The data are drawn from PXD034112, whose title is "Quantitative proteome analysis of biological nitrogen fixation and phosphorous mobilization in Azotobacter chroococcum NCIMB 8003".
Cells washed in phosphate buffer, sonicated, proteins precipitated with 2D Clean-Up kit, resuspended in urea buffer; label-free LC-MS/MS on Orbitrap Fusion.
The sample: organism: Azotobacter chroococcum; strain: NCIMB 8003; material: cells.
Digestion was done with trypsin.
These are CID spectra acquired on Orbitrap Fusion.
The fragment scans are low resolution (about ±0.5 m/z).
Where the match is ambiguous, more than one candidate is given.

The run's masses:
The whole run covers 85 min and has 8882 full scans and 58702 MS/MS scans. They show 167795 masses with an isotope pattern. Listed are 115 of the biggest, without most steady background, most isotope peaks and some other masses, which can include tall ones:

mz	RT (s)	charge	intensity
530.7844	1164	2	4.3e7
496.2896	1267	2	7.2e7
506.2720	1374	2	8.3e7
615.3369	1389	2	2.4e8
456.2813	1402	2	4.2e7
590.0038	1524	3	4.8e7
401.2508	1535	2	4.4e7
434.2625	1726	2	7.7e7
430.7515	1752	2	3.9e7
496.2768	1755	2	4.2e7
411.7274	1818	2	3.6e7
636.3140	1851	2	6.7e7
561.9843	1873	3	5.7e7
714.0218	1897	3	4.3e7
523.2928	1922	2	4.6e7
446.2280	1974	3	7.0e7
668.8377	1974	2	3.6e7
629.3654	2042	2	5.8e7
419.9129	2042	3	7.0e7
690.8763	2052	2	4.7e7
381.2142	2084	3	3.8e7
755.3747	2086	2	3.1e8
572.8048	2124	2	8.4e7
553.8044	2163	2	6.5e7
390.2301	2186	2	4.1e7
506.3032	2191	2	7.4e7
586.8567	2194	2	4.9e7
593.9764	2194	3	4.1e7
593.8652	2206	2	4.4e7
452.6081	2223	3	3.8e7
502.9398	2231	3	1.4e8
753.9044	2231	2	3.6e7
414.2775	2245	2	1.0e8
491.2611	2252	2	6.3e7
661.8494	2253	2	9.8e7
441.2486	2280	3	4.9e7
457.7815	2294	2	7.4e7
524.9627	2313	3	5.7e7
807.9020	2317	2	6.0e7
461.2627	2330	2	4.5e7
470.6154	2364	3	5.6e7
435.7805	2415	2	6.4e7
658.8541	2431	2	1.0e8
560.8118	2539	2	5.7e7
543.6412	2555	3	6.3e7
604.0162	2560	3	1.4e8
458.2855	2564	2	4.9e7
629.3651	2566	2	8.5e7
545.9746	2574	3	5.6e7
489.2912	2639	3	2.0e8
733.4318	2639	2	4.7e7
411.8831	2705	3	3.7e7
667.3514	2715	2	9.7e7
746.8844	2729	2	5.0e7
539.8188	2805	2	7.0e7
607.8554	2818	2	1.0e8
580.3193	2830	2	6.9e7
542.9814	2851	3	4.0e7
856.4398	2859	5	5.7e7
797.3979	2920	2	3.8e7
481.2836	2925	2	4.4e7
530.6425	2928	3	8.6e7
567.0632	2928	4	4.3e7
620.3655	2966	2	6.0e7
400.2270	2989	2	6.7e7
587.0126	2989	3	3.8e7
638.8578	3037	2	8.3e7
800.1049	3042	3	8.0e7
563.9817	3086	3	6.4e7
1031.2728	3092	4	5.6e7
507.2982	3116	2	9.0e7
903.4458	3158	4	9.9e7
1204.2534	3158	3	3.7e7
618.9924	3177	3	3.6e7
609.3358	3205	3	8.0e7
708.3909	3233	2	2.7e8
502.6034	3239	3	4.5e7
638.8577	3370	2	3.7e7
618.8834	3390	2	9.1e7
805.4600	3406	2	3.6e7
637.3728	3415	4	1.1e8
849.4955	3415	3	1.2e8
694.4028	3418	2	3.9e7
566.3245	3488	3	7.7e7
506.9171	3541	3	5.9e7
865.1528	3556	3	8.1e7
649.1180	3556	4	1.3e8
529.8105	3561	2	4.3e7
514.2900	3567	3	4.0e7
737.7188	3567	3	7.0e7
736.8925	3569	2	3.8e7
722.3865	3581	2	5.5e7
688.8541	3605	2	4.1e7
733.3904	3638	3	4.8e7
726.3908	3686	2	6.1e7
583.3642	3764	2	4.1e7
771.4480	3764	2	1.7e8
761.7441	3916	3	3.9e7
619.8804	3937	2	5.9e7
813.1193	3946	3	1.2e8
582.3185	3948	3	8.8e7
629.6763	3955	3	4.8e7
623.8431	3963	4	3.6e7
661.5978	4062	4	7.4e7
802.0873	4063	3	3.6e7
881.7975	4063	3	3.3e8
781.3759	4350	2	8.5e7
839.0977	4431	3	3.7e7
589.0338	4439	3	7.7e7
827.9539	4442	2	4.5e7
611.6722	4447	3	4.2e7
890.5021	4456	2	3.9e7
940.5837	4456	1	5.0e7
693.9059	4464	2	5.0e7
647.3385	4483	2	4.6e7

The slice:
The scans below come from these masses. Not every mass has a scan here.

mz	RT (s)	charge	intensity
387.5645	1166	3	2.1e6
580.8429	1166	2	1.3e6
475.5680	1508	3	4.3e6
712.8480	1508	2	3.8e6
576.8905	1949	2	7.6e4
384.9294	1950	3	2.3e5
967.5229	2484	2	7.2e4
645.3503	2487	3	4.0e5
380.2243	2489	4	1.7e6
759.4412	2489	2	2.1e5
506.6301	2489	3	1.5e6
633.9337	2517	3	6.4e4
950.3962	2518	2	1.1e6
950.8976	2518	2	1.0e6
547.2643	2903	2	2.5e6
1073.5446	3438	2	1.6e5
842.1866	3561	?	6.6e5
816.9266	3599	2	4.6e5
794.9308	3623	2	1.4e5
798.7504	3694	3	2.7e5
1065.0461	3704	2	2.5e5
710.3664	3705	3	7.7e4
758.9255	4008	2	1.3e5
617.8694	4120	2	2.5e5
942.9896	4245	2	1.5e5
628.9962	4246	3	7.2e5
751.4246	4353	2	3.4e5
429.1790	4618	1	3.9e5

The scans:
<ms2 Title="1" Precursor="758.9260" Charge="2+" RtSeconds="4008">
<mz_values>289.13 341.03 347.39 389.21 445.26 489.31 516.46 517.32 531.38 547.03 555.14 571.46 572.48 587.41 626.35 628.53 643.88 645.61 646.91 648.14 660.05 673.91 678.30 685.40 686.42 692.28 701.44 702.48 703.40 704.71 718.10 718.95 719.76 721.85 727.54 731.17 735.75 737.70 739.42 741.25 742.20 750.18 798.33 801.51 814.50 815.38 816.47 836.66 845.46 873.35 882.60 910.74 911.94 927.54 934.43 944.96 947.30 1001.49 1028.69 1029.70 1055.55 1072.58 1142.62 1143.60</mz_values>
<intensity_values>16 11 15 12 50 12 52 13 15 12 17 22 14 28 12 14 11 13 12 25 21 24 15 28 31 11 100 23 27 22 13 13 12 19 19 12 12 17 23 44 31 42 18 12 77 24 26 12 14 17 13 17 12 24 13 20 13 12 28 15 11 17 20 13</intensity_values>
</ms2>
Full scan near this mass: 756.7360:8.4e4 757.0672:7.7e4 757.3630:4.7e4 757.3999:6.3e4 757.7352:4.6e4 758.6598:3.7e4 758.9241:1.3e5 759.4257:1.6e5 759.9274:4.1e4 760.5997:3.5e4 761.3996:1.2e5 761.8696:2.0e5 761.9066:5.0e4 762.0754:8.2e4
Marked peaks: y2 +NR 289.13, y4 +GV 445.26, y5 +A 516.46, y6 +A 587.41, y7 +N 701.44, y8 +I 814.50, y9 +L 927.54, y10 +T 1028.69, y11 +N 1142.62, y12++ +L 628.53, b5 489.31, b7 +TL 703.40, b8 +I 816.47, b10 +NA 1001.49, b11 +A 1072.58, b7-NH3 686.42, b11-NH3 1055.55, b7-H2O or y14++ 685.40, p-H2O++ 750.18, y5 isotope 517.32, y7 isotope 702.48, y8 isotope 815.38, y10 isotope 1029.70, y11 isotope 1143.60
Match: FGGLNTLINAAGVNR (almost certain)

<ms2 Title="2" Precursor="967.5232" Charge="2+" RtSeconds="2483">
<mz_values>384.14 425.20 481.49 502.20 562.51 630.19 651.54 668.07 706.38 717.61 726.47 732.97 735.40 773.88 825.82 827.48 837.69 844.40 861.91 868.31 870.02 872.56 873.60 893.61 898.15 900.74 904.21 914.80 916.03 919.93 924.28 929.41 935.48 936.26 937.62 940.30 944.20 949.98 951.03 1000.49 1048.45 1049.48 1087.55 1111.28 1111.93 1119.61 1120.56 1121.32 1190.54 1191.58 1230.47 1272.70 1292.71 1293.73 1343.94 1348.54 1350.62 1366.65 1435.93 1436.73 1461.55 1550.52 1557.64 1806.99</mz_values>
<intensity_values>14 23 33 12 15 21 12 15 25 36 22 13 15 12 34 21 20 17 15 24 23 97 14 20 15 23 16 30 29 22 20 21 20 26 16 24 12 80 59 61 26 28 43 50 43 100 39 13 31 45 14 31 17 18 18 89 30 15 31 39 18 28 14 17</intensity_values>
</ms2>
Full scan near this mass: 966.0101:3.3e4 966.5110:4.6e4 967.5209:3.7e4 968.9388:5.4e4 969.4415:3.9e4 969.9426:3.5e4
Marked peaks: y10 1048.45, y11 +A 1119.61, y12 +A 1190.54, y14 +GT 1348.54, y15 +S 1435.93, b8-H2O 726.47, b10-H2O 868.31, y11 isotope 1120.56
Match: KSVALSGTAAGNTALC(cam)TVGR (highly likely)

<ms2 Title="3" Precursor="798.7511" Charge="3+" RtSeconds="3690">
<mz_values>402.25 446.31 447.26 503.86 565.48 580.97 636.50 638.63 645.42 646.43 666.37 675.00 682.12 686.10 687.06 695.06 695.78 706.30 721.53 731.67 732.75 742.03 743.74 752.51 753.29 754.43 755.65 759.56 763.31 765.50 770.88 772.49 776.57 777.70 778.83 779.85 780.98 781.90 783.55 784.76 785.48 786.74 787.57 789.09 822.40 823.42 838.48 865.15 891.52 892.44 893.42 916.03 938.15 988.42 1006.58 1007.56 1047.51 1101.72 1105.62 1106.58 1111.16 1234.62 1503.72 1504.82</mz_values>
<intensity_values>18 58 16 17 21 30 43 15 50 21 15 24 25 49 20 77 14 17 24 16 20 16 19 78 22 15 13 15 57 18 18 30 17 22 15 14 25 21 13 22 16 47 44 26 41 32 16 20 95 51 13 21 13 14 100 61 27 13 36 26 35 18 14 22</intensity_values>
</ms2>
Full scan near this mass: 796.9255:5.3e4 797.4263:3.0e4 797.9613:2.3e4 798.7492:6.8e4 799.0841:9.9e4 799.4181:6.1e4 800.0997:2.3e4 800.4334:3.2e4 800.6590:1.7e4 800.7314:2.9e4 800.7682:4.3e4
Marked peaks: y3 +QVR 402.25, y4 +Y 565.48, y5 +T 666.37, y7 +PQ 891.52, y7++ 446.31, y8 +D 1006.58, y8++ 503.86, y9 +V 1105.62, y10 +E 1234.62, y13++ +PQI 786.74, b7 721.53, b8 +T 822.40, b10 +PQ 1047.51, b11++ +I 580.97, b12++ +E 645.42, b13++ +V 695.06, b14 +D 1503.72, b14++ 752.51, b16++ +PQ 865.15, b12-H2O++ 636.50, b13-H2O++ 686.10, b20-H2O++ 1101.72, y7 isotope 892.44, y8 isotope 1007.56, y9 isotope 1106.58
Match: DLIHNGATPQIEVDPQTYQVR (almost certain)

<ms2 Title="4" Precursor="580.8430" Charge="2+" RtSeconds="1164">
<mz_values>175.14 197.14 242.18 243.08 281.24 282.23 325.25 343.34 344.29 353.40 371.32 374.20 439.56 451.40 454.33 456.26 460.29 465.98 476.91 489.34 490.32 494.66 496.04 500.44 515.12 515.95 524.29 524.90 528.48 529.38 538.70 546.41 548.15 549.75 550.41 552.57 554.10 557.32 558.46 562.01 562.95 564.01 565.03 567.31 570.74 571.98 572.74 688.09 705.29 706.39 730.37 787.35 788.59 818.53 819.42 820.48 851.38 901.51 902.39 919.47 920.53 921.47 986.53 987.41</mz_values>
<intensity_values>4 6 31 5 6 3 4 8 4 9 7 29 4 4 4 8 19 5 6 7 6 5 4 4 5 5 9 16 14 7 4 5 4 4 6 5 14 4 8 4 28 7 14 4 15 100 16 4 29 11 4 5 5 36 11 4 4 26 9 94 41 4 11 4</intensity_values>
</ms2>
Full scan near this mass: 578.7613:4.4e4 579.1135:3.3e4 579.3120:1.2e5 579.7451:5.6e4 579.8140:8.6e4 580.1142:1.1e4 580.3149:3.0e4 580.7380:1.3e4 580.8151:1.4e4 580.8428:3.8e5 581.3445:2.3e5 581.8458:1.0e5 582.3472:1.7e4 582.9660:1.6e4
Marked peaks: y1 +R 175.14, y3 +AK 374.20, y4 +D 489.34, y6 +ES 705.29, y6++ 353.40, y7 +L 818.53, y8 +T 919.47, y8++ 460.29, y9++ +K 524.29, b2 +LK 242.18, b3 +T 343.34, b4 +L 456.26, b7 +ESD 787.35, b9 +AK 986.53, y8-H2O 901.51, b3-H2O 325.25, b5-H2O 567.31, a5 557.32, p-H2O++ 571.98, y6 isotope 706.39, y7 isotope 819.42, y8-H2O isotope 902.39, y8 isotope 920.53, b9 isotope 987.41
Match: LKTLESDAKR (almost certain)

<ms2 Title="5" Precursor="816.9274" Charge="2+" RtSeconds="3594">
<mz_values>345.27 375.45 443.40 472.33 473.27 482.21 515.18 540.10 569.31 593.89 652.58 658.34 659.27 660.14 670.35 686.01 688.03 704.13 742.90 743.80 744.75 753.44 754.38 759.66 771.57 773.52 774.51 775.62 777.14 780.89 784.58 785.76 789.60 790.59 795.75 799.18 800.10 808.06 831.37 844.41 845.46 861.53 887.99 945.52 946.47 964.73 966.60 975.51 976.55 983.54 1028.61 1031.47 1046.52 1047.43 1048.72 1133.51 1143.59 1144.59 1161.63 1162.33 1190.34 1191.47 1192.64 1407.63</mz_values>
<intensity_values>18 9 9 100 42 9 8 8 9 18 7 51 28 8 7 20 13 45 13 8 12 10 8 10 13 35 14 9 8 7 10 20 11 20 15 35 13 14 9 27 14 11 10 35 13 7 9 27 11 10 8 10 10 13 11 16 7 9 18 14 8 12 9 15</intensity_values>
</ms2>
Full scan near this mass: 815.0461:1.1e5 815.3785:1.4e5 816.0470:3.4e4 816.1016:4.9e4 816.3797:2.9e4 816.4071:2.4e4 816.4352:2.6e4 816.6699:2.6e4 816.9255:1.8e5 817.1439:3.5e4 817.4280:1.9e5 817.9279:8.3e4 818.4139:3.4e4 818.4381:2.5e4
Marked peaks: y3 +LSR 375.45, y4 +P 472.33, y5 +W 658.34, y6 +D 773.52, y7 +A 844.41, y8 +T 945.52, y9 +T 1046.52, y10 +S 1133.51, y13++ +SEG 704.13, b4 443.40, b8 789.60, b10 +AD 975.51, b11 +W 1161.63, y9-H2O 1028.61, b5-H2O 482.21, b6-H2O 569.31, b7-H2O 670.35, b8-H2O 771.57, b11-H2O 1143.59, p-H2O++ 808.06, y4 isotope 473.27, y5 isotope 659.27, y6 isotope 774.51, y7 isotope 845.46, y8 isotope 946.47, b10 isotope 976.55
Match: ILSEGSTTADWPLSR (almost certain)

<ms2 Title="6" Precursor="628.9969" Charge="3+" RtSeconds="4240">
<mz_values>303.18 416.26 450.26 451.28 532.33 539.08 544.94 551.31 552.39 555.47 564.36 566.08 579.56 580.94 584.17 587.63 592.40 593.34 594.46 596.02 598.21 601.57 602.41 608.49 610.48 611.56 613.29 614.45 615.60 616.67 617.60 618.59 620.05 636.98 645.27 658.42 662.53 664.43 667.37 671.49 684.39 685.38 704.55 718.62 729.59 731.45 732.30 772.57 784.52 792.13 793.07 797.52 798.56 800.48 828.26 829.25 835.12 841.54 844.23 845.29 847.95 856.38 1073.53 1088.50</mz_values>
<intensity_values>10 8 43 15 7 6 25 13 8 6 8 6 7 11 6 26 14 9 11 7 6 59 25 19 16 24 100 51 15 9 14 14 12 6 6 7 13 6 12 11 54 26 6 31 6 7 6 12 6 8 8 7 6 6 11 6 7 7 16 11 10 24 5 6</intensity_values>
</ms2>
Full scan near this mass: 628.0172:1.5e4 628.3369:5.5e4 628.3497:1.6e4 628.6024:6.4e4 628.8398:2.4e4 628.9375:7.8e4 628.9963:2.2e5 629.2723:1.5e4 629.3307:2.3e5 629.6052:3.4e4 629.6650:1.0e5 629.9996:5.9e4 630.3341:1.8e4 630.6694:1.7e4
Marked peaks: y2 +QR 303.18, y3 +F 450.26, y4 +Y 613.29, y5 +A 684.39, y6 +L 797.52, b4 416.26, b6 +PA 584.17, b7 +F 731.45, b10 +LDE 1088.50, b10++ 544.94, b11++ +L 601.57, b12++ +A 636.98, b13++ +Y 718.62, b14++ +F 792.13, b15++ +Q 856.38, y5-NH3 667.37, b11-H2O++ 592.40, y3 isotope 451.28, y4 isotope 614.45, y5 isotope 685.38
Match: AKTDPAFLDELAYFQR (almost certain)

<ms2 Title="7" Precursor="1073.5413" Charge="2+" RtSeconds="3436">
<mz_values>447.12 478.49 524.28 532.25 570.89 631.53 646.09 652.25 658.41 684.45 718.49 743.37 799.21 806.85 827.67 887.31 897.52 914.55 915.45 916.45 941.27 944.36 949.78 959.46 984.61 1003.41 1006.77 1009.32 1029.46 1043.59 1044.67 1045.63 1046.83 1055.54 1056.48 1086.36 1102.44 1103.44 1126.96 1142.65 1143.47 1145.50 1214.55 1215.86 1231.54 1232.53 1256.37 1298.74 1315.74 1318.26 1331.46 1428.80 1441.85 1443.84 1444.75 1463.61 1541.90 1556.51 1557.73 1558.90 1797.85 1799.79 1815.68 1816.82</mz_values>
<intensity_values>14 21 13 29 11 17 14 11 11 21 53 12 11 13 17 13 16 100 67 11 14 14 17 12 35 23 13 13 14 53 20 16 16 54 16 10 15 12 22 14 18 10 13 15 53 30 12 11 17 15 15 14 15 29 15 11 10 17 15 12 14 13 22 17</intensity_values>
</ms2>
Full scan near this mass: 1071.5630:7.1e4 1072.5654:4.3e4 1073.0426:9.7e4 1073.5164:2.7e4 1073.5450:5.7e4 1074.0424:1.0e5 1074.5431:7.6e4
Marked peaks: y4 532.25, y6 +SV 718.49, y8 +PV 914.55, y9 +E 1043.59, y10 +V 1142.65, y13 +GQN 1441.85, y17 1797.85, b4 447.12, b10 1003.41, b11 +V 1102.44, b12 +E 1231.54, y8-NH3 897.52, b8-H2O 743.37, b12-NH3 1214.55, y8 isotope 915.45, y9 isotope 1044.67, b11 isotope 1103.44, b12 isotope 1232.53
Match: M(ox)TVVAADGQNVEPVSVDELR selected as M+1 (almost certain)

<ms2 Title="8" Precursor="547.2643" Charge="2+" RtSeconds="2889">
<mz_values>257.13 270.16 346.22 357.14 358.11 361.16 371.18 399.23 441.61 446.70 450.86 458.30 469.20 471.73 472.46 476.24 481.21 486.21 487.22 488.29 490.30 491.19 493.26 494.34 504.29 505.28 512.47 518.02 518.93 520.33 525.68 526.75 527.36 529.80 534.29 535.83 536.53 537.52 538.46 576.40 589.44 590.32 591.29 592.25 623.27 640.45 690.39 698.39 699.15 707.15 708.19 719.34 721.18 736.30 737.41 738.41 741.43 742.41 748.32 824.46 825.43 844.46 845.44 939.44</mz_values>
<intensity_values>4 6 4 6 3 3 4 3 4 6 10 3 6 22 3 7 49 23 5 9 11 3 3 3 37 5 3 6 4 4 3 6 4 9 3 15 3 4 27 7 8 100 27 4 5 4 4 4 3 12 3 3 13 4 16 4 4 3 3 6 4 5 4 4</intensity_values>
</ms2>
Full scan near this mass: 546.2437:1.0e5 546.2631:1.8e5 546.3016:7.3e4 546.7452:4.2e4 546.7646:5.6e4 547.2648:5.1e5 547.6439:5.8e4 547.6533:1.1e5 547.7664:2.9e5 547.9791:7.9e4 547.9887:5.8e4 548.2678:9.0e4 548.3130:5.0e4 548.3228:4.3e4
Marked peaks: y3 +NGR 346.22, y4 +F 493.26, y5 +P 590.32, y6 +F 737.41, y7 +S 824.46, y8 +D 939.44, b3 +GPD 270.16, b4 +S 357.14, b5 +F 504.29, b7 +PF 748.32, b5-H2O 486.21, b8-H2O 844.46, p-H2O++ 538.46, b5-H2O isotope 487.22, b5 isotope 505.28, y5 isotope 591.29, y6 isotope 738.41, y7 isotope 825.43
Match: GPDSFPFNGR (almost certain)

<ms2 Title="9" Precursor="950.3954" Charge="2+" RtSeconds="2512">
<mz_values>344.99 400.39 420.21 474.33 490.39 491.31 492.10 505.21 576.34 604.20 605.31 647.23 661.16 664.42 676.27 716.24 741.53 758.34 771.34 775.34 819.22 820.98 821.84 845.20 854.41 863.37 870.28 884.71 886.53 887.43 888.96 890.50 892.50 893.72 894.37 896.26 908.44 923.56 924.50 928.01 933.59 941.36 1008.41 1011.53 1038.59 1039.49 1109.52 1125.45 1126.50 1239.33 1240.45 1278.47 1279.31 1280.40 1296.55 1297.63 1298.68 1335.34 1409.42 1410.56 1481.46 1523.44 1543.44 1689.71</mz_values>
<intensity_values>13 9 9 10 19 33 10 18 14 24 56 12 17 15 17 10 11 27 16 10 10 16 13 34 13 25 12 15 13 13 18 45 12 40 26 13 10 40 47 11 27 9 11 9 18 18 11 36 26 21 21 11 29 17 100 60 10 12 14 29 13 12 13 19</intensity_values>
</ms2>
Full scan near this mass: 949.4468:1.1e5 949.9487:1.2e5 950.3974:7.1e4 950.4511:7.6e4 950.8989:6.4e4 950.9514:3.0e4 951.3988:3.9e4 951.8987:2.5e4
Marked peaks: y4 490.39, y5 +D 605.31, y8 +GNF 923.56, y9 +D 1038.59, y10 +S 1125.45, y11 +N 1239.33, y12 +G 1296.55, y13 +I 1409.42, y15++ +C(cam)A 820.98, b3 +VC(cam)C(cam) 420.21, b4 +A 491.31, b5 +I 604.20, b6 +G 661.16, b7 +N 775.34, b13 1410.56, b7-NH3 758.34, a5 576.34, b12-NH3 or y12-H2O 1278.47, p-H2O++ 941.36, y10 isotope 1126.50, y12 isotope 1297.63
Match: VC(cam)C(cam)AIGNSDGNFDEGER (almost certain)

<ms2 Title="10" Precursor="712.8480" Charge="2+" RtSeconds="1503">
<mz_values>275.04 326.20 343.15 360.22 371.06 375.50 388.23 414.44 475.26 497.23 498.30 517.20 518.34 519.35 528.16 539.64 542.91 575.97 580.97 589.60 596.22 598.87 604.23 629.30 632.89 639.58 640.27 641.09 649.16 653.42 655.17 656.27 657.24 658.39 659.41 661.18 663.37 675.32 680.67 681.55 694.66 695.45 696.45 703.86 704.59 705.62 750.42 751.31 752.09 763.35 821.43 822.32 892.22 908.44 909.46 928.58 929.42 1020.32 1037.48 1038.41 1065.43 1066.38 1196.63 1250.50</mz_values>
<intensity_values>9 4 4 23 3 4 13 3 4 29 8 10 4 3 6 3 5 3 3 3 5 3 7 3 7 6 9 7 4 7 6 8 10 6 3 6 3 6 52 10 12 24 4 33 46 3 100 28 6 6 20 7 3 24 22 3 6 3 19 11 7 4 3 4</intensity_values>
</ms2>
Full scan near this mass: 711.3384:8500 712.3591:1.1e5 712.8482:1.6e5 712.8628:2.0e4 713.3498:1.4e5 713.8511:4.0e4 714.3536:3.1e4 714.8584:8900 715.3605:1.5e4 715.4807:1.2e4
Marked peaks: y3 +GQR 360.22, y4 +H 497.23, y5 +V 596.22, y6 +G 653.42, y7 +P 750.42, y8 +A 821.43, y9 +S 908.44, y10 +E 1037.48, y11++ +I 575.97, y12++ +N 632.89, b2 +C(cam)N 275.04, b3 +I 388.23, b4 +E 517.20, b5 +S 604.23, b6 +A 675.32, b10 1065.43, b12 +GQ 1250.50, y3-NH3 343.15, b3-NH3 371.06, b6-H2O 657.24, p-H2O++ 703.86, y4 isotope 498.30, b4 isotope 518.34, y7 isotope 751.31, y8 isotope 822.32, y10 isotope 1038.41, b10 isotope 1066.38
Match: C(cam)NIESAPGVHGQR (almost certain)

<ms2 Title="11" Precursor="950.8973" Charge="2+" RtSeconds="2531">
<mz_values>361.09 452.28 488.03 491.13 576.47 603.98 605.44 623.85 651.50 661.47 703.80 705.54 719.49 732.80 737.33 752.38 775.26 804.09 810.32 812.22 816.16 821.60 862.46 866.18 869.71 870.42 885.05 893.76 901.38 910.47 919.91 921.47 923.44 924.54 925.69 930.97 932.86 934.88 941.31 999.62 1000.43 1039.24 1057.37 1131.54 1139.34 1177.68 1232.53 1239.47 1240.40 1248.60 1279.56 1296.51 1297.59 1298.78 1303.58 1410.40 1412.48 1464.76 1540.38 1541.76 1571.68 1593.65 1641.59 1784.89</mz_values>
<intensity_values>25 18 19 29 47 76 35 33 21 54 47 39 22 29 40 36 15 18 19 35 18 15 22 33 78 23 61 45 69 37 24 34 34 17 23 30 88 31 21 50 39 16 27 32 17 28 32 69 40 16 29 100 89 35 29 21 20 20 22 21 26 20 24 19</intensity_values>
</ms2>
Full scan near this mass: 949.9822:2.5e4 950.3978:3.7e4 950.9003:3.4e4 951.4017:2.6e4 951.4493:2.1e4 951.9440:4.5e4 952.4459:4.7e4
Marked peaks: y3 +GER 361.09, y5 +DE 605.44, y6 +F 752.38, y9 +DGN(deam) 1039.24, y13 1410.40, y15 +C(cam)A 1641.59, y15++ 821.60, y16++ +C(cam) 901.38, b4 491.13, b6 +IG 661.47, b7 +N 775.26, b8 +S 862.46, b12 1296.51, b14 +DE 1540.38, y14-NH3 1464.76, b11-H2O 1131.54, b12-NH3 or y12-H2O 1279.56
Match: VC(cam)C(cam)AIGNSDGN(deam)FDEGER (about even) or VC(cam)C(cam)AIGNSDGNFDEGER selected as M+1 (about even)
Deamidation and a 13C precursor both add about 1 Da.

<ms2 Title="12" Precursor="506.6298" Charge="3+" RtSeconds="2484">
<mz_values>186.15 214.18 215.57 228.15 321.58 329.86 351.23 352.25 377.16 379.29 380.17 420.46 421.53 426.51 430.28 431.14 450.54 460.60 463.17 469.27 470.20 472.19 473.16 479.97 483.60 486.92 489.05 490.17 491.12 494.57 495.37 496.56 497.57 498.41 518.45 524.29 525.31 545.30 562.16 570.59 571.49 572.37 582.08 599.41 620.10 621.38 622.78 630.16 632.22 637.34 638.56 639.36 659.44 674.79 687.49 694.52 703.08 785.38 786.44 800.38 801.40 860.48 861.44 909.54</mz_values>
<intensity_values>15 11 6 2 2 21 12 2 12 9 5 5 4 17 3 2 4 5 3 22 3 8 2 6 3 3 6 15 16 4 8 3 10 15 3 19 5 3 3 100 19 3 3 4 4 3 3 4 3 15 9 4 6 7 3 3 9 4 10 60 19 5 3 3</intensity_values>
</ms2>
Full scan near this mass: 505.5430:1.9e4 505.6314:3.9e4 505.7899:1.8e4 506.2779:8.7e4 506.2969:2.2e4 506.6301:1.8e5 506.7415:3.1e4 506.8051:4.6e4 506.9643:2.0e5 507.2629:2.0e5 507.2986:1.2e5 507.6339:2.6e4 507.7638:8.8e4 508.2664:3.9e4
Marked peaks: y3 +RVR 430.28, y4 +D 545.30, y5++ +L 329.86, y10++ 570.59, y11+++ +H 426.51, y13++ +GA 703.08, y13+++ 469.27, b4 379.29, b7 +PVG 632.22, b9 +LD 860.48, a3 214.18, a4 351.23, b9 isotope 861.44
Match: LGAHPVGLDLDRVR (more likely than not) or LGAHPVGLDIDRVR (less likely)
These differ only by I and L, which have the same mass.

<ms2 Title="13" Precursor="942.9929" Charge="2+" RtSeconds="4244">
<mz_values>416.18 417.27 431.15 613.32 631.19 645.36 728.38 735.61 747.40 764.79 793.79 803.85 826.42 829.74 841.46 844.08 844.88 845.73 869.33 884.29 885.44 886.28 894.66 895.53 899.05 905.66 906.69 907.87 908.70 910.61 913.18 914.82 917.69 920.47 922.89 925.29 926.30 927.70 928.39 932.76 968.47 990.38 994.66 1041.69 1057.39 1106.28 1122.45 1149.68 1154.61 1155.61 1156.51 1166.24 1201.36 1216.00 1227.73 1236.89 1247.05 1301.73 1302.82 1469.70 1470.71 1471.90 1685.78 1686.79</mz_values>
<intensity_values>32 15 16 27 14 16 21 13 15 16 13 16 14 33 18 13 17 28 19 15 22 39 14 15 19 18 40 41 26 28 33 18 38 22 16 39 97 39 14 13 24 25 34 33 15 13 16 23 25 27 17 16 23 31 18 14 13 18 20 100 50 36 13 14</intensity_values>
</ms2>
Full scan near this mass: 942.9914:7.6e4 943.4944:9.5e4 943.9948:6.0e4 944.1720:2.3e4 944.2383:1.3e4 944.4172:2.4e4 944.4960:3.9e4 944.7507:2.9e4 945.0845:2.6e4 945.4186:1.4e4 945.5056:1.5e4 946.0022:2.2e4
Marked peaks: y4 613.32, y7 +ELA 926.30, y8 +D 1041.69, y9 +L 1154.61, y10 +F 1301.73, y12 +PA 1469.70, y12++ 735.61, y14 +TD 1685.78, y15++ +K 907.87, b4 416.18, b8-H2O 826.42, y12 isotope 1470.71, y14 isotope 1686.79
Match: AKTDPAFLDELAYFQR (almost certain)

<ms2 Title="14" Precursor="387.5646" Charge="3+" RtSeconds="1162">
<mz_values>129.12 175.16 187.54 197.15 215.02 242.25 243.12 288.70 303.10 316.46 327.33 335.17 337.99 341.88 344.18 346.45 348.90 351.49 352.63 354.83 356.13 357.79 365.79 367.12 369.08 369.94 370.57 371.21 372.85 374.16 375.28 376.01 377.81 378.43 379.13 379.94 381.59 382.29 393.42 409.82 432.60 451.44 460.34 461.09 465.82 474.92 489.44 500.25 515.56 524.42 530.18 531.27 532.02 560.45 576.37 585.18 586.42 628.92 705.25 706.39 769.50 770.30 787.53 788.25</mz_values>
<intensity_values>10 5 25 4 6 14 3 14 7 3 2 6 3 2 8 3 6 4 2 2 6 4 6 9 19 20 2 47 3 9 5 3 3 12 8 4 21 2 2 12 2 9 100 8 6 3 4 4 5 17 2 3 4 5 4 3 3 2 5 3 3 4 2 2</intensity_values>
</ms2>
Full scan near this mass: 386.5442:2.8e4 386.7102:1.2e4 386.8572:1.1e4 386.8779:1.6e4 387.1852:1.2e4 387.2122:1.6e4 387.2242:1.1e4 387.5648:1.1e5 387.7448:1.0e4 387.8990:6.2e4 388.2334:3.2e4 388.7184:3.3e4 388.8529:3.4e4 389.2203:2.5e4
The same neutral mass as scan 4, in a different charge state and at about the same time. Shared peaks include scan 4's b2, y1, y3, y6, y8++ and y9++.
Marked peaks: y1 +R 175.16, y2 +K 303.10, y3 +A 374.16, y3++ 187.54, y5 +SD 576.37, y5++ 288.70, y6 +E 705.25, y7++ +L 409.82, y8++ +T 460.34, y9++ +K 524.42, b2 +LK 242.25, b5 +TLE 585.18, y8-H2O++ 451.44, p-H2O+++ 381.59, y6 isotope 706.39
Match: LKTLESDAKR (almost certain)

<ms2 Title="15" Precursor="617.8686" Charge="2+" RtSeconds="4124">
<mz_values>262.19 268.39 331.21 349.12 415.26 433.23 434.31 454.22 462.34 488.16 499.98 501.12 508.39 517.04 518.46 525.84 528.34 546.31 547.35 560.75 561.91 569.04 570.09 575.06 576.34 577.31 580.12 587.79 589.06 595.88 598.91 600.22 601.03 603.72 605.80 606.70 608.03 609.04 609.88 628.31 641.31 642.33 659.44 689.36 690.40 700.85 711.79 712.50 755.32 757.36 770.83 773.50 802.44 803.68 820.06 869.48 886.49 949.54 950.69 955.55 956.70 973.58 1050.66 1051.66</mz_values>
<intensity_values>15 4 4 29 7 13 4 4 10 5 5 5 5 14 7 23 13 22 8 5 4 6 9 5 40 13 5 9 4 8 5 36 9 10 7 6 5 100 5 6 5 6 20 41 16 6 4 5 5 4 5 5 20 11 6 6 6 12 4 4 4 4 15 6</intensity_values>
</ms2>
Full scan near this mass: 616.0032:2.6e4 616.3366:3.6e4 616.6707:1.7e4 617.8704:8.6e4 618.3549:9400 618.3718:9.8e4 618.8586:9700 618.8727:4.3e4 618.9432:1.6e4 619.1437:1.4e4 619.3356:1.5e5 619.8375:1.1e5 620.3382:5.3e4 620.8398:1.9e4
Marked peaks: y2 +SR 262.19, y3 +S 349.12, y4 +L 462.34, y5 +N 576.34, y6 +I 689.36, y7 +L 802.44, y8 +F 949.54, y9 +T 1050.66, y9++ 525.84, b4 433.23, b5 +L 546.31, b6 +I 659.44, b7 +N 773.50, b8 +L 886.49, b9 +S 973.58, y3-H2O 331.21, b4-H2O 415.26, b5-H2O 528.34, b6-H2O 641.31, b8-NH3 869.48, b9-H2O 955.55, p-H2O++ 609.04, b4 isotope 434.31, b5 isotope 547.35, y5 isotope 577.31, y6 isotope 690.40, y8 isotope 950.69, y9 isotope 1051.66
Match: IATFLINLSSR (almost certain)

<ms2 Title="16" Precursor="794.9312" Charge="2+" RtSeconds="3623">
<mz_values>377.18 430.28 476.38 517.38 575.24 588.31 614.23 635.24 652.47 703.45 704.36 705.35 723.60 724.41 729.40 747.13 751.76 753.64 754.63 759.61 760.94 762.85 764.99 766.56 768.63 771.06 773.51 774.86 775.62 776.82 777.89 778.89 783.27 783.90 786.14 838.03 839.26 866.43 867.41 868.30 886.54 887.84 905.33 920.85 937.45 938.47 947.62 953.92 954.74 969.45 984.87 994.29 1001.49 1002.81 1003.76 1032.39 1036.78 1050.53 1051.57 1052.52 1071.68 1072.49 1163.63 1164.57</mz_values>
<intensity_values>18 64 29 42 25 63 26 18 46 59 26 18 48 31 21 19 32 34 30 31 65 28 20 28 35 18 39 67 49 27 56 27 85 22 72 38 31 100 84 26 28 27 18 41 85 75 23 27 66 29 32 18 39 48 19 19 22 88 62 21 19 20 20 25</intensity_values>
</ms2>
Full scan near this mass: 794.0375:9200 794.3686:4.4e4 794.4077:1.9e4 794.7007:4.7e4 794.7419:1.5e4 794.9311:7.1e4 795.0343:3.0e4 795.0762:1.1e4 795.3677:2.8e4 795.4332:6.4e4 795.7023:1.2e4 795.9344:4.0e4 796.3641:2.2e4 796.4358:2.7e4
Marked peaks: y4 430.28, y5 +S 517.38, y6 +A 588.31, y7 +D 703.45, y8 +Y 866.43, y9 +A 937.45, y10 +L 1050.53, y11 +L 1163.63, y15++ 759.61, b7 652.47, b8 +A 723.60, b9 +Y 886.54, b10 +D 1001.49, b11 +A 1072.49, p-H2O++ 786.14, y7 isotope 704.36, y10 isotope 1051.57
Match: APGSLLLAYDASPSAR (almost certain)

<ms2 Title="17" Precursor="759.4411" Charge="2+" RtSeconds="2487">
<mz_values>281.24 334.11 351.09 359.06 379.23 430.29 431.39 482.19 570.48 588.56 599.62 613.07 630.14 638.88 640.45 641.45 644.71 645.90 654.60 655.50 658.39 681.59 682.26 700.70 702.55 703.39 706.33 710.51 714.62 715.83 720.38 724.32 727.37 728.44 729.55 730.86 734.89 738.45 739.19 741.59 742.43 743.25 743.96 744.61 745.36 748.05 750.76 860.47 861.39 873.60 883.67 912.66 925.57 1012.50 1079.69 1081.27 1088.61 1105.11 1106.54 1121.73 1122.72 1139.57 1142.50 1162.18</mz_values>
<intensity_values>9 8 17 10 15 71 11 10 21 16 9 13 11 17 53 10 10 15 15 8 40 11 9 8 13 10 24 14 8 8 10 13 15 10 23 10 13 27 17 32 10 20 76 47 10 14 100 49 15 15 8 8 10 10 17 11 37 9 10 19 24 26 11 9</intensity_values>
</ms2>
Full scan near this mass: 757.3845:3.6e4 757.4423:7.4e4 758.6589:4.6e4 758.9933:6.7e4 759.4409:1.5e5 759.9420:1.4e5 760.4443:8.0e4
Marked peaks: y3 +RVR 430.29, y5 +LD 658.39, y10 1139.57, y10++ 570.48, y11++ +H 638.88, b4 379.23, b8 745.36, b9 +D 860.47, b11 +LD 1088.61, y8-H2O 925.57, b8-H2O 727.37, p-H2O++ 750.76, y3 isotope 431.39, b9 isotope 861.39
Match: LGAHPVGLDLDRVR (more likely than not) or LGAHPVGLDIDRVR (less likely)
These differ only by I and L, which have the same mass.

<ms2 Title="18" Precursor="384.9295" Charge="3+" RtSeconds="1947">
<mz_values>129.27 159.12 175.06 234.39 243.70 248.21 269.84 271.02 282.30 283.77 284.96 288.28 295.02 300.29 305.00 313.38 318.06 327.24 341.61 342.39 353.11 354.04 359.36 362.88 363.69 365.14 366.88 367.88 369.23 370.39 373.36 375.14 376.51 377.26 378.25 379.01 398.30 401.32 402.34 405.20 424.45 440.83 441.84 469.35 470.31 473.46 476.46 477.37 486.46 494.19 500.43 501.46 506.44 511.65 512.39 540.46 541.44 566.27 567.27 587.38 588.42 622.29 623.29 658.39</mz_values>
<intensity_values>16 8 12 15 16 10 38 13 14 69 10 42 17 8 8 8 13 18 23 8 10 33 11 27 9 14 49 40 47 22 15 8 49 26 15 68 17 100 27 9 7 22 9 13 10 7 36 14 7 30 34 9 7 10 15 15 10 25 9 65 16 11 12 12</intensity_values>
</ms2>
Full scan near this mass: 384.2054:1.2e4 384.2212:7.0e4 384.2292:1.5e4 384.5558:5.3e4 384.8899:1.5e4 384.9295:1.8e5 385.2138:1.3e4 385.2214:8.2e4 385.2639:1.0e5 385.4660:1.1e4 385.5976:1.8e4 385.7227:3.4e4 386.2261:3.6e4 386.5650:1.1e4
Marked peaks: y1 +R 175.06, y2 +L 288.28, y3 +L 401.32, y4 +V 500.43, y5 +S 587.38, y6 +A 658.39, b3 +RKL 398.30, b4++ +P 248.21, b5++ +A 283.77, b8-H2O++ 424.45, p-H2O+++ 379.01, y3 isotope 402.34, y4 isotope 501.46, y5 isotope 588.42
Match: RKLPASVLLR (almost certain)

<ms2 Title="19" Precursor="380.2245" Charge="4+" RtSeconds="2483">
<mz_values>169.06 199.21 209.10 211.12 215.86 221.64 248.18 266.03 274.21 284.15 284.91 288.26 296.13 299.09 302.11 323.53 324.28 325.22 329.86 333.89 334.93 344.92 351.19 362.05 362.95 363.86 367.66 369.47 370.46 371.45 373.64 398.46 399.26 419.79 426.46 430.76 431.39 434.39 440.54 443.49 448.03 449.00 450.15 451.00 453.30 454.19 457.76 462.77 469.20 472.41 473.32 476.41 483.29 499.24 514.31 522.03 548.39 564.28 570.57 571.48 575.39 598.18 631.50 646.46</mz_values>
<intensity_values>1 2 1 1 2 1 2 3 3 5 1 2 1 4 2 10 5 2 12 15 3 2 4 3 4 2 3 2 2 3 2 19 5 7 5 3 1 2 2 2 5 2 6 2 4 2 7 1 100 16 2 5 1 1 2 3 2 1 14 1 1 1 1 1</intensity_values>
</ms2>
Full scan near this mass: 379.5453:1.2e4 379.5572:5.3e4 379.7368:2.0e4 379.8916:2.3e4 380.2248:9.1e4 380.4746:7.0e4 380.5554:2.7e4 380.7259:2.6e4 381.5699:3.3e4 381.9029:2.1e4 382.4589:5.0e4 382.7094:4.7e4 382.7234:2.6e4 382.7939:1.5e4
Marked peaks: y2 +VR 274.21, y5++ +LDR 329.86, y8++ +GLD 472.41, y9++ +V 522.03, y10++ +P 570.57, y13+++ +GAH 469.20, b5 476.41, b9++ 430.76
Match: LGAHPVGLDLDRVR (more likely than not) or LGAHPVGLDIDRVR (less likely)
These differ only by I and L, which have the same mass.

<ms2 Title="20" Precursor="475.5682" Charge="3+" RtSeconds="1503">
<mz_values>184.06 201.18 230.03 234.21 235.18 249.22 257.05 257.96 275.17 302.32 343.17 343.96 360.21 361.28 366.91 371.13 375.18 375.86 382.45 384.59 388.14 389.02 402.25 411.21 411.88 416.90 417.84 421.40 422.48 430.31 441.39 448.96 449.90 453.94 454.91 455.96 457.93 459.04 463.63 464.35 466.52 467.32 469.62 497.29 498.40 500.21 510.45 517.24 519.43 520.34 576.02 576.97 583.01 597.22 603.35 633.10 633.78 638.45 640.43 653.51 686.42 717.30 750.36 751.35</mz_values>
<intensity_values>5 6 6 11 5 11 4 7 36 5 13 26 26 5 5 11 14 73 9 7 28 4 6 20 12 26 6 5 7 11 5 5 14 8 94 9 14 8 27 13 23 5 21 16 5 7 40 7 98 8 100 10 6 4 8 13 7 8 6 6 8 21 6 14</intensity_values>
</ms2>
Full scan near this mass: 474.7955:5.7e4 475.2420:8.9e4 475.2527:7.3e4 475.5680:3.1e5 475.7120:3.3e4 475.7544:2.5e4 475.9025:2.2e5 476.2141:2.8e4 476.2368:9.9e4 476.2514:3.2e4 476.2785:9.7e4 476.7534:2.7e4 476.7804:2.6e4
The same neutral mass as scan 10, in a different charge state and at about the same time. Shared peaks include scan 10's b3, b4, y3, y4, y6, y7, y11++ and y12++.
Marked peaks: y3 +GQR 360.21, y4 +H 497.29, y4++ 249.22, y6 +GV 653.51, y7 +P 750.36, y7++ 375.86, y8++ +A 411.21, y9++ +S 454.91, y10++ +E 519.43, y11++ +I 576.02, y12++ +N 633.10, b2 +C(cam)N 275.17, b3 +I 388.14, b4 +E 517.24, y3-NH3 343.17, y10-H2O++ 510.45, b2-H2O 257.05, b3-NH3 371.13, b4-NH3 500.21, p-H2O+++ 469.62, y3 isotope 361.28, b3 isotope 389.02, y4 isotope 498.40
Match: C(cam)NIESAPGVHGQR (almost certain)

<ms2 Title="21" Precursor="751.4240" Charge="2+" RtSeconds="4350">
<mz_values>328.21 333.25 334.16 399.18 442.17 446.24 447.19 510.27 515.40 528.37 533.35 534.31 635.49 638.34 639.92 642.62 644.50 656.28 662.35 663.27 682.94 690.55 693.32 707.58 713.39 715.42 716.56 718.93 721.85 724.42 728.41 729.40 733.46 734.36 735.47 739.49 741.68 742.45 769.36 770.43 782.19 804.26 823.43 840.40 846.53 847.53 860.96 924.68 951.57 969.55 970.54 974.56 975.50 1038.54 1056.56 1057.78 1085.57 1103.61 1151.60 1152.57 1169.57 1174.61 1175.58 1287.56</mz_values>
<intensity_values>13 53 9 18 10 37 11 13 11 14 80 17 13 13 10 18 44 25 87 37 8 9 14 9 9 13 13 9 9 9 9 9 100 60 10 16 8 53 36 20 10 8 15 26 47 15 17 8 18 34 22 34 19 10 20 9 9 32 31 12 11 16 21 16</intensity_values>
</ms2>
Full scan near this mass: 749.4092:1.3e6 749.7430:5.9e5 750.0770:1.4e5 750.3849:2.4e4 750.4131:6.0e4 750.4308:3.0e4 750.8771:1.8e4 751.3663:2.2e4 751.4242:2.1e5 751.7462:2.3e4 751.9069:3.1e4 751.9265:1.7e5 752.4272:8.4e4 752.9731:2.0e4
Marked peaks: y3 +GTR 333.25, y4 +L 446.24, y5 +S 533.35, y6 +E 662.35, y7 +A 733.46, y8 +L 846.53, y9 +Q 974.56, y10 +E 1103.61, y11 +A 1174.61, y12 +L 1287.56, y12++ 644.50, b3 +TLL 328.21, b4 +A 399.18, b5 +E 528.37, b6 +Q 656.28, b7 +L 769.36, b8 +A 840.40, b9 +E 969.55, b10 +S 1056.56, b11 +L 1169.57, y5-H2O 515.40, y7-H2O 715.42, y10-H2O 1085.57, b5-H2O 510.27, b6-H2O 638.34, b8-NH3 823.43, b9-H2O 951.57, b10-H2O 1038.54, b11-H2O 1151.60, p-H2O++ 742.45, y4 isotope 447.19, y5 isotope 534.31, y6 isotope 663.27, y7 isotope 734.36, b7 isotope 770.43, y8 isotope 847.53, b9 isotope 970.54, y9 isotope 975.50, b11-H2O isotope 1152.57
Match: TLLAEQLAESLGTR (almost certain)

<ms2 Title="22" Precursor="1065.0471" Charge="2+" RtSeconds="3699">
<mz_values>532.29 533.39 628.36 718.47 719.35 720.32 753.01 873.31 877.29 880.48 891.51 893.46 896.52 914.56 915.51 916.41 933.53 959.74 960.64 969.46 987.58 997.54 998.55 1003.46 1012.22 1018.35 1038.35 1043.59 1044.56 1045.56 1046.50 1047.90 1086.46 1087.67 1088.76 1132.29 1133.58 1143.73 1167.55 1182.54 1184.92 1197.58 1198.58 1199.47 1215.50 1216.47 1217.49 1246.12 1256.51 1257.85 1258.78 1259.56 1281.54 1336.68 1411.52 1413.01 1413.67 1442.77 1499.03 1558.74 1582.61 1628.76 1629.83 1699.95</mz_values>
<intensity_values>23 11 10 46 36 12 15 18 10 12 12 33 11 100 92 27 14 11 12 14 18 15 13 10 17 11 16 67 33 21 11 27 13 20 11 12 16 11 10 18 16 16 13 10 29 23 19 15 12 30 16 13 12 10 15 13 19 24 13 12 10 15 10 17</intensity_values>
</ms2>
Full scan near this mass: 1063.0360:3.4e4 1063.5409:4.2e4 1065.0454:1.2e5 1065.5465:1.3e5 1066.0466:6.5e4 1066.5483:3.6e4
Marked peaks: y4 532.29, y6 +SV 718.47, y8 +PV 914.56, y9 +E 1043.59, y11 +NV 1256.51, b9 873.31, b10 +N 987.58, b11 +V 1086.46, b12 +E 1215.50, y8-H2O 896.52, b10-H2O 969.46, b12-H2O 1197.58, y4 isotope 533.39, y9 isotope 1044.56, b12 isotope 1216.47
Match: MTVVAADGQNVEPVSVDELR (highly likely)

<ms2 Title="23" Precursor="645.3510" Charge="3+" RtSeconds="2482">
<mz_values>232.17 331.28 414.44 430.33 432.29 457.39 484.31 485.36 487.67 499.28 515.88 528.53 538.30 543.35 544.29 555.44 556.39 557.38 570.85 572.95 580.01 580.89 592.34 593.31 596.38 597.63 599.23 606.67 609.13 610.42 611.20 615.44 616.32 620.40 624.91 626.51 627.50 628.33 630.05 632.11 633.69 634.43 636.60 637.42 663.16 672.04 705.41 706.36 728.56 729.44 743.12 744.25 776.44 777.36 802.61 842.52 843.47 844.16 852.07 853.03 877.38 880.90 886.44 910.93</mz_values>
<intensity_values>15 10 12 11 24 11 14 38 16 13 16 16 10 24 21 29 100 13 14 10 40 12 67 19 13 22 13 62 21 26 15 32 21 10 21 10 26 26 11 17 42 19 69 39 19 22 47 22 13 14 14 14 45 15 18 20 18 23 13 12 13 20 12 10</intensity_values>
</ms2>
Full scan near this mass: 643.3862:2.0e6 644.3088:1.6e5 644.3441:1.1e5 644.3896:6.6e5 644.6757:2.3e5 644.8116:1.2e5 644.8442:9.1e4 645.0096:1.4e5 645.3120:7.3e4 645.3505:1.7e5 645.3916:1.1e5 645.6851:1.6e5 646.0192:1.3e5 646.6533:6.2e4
Marked peaks: y2 +GR 232.17, y3 +V 331.28, y4 +T 432.29, y5 +C(cam) 592.34, y6 +L 705.41, y7 +A 776.44, y8 +T 877.38, b5 499.28, b10 886.44, b13++ +GNT 580.01, b14++ +A 615.44, b15++ +L 672.04, b17++ +C(cam)T 802.61, b18++ +V 852.07, y5 isotope 593.31, y6 isotope 706.36, y7 isotope 777.36
Match: KSVALSGTAAGNTALC(cam)TVGR (almost certain)

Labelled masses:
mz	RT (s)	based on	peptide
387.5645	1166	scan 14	LKTLESDAKR
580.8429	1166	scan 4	LKTLESDAKR
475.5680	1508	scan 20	C(cam)NIESAPGVHGQR
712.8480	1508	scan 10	C(cam)NIESAPGVHGQR
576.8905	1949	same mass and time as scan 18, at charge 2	RKLPASVLLR
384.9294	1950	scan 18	RKLPASVLLR
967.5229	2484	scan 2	KSVALSGTAAGNTALC(cam)TVGR
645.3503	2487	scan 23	KSVALSGTAAGNTALC(cam)TVGR
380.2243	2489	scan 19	LGAHPVGLDLDRVR (I or L uncertain)
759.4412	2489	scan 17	LGAHPVGLDLDRVR (I or L uncertain)
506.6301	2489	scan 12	LGAHPVGLDLDRVR (I or L uncertain)
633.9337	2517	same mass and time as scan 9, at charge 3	VC(cam)C(cam)AIGNSDGNFDEGER
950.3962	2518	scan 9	VC(cam)C(cam)AIGNSDGNFDEGER
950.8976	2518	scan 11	VC(cam)C(cam)AIGNSDGN(deam)FDEGER (uncertain)
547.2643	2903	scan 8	GPDSFPFNGR
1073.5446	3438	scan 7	M(ox)TVVAADGQNVEPVSVDELR selected as M+1
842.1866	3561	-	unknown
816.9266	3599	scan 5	ILSEGSTTADWPLSR
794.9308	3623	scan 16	APGSLLLAYDASPSAR
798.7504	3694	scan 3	DLIHNGATPQIEVDPQTYQVR
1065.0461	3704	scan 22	MTVVAADGQNVEPVSVDELR
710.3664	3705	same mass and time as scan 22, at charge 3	MTVVAADGQNVEPVSVDELR
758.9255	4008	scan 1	FGGLNTLINAAGVNR
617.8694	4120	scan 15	IATFLINLSSR
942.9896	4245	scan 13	AKTDPAFLDELAYFQR
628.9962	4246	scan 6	AKTDPAFLDELAYFQR
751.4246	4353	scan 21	TLLAEQLAESLGTR
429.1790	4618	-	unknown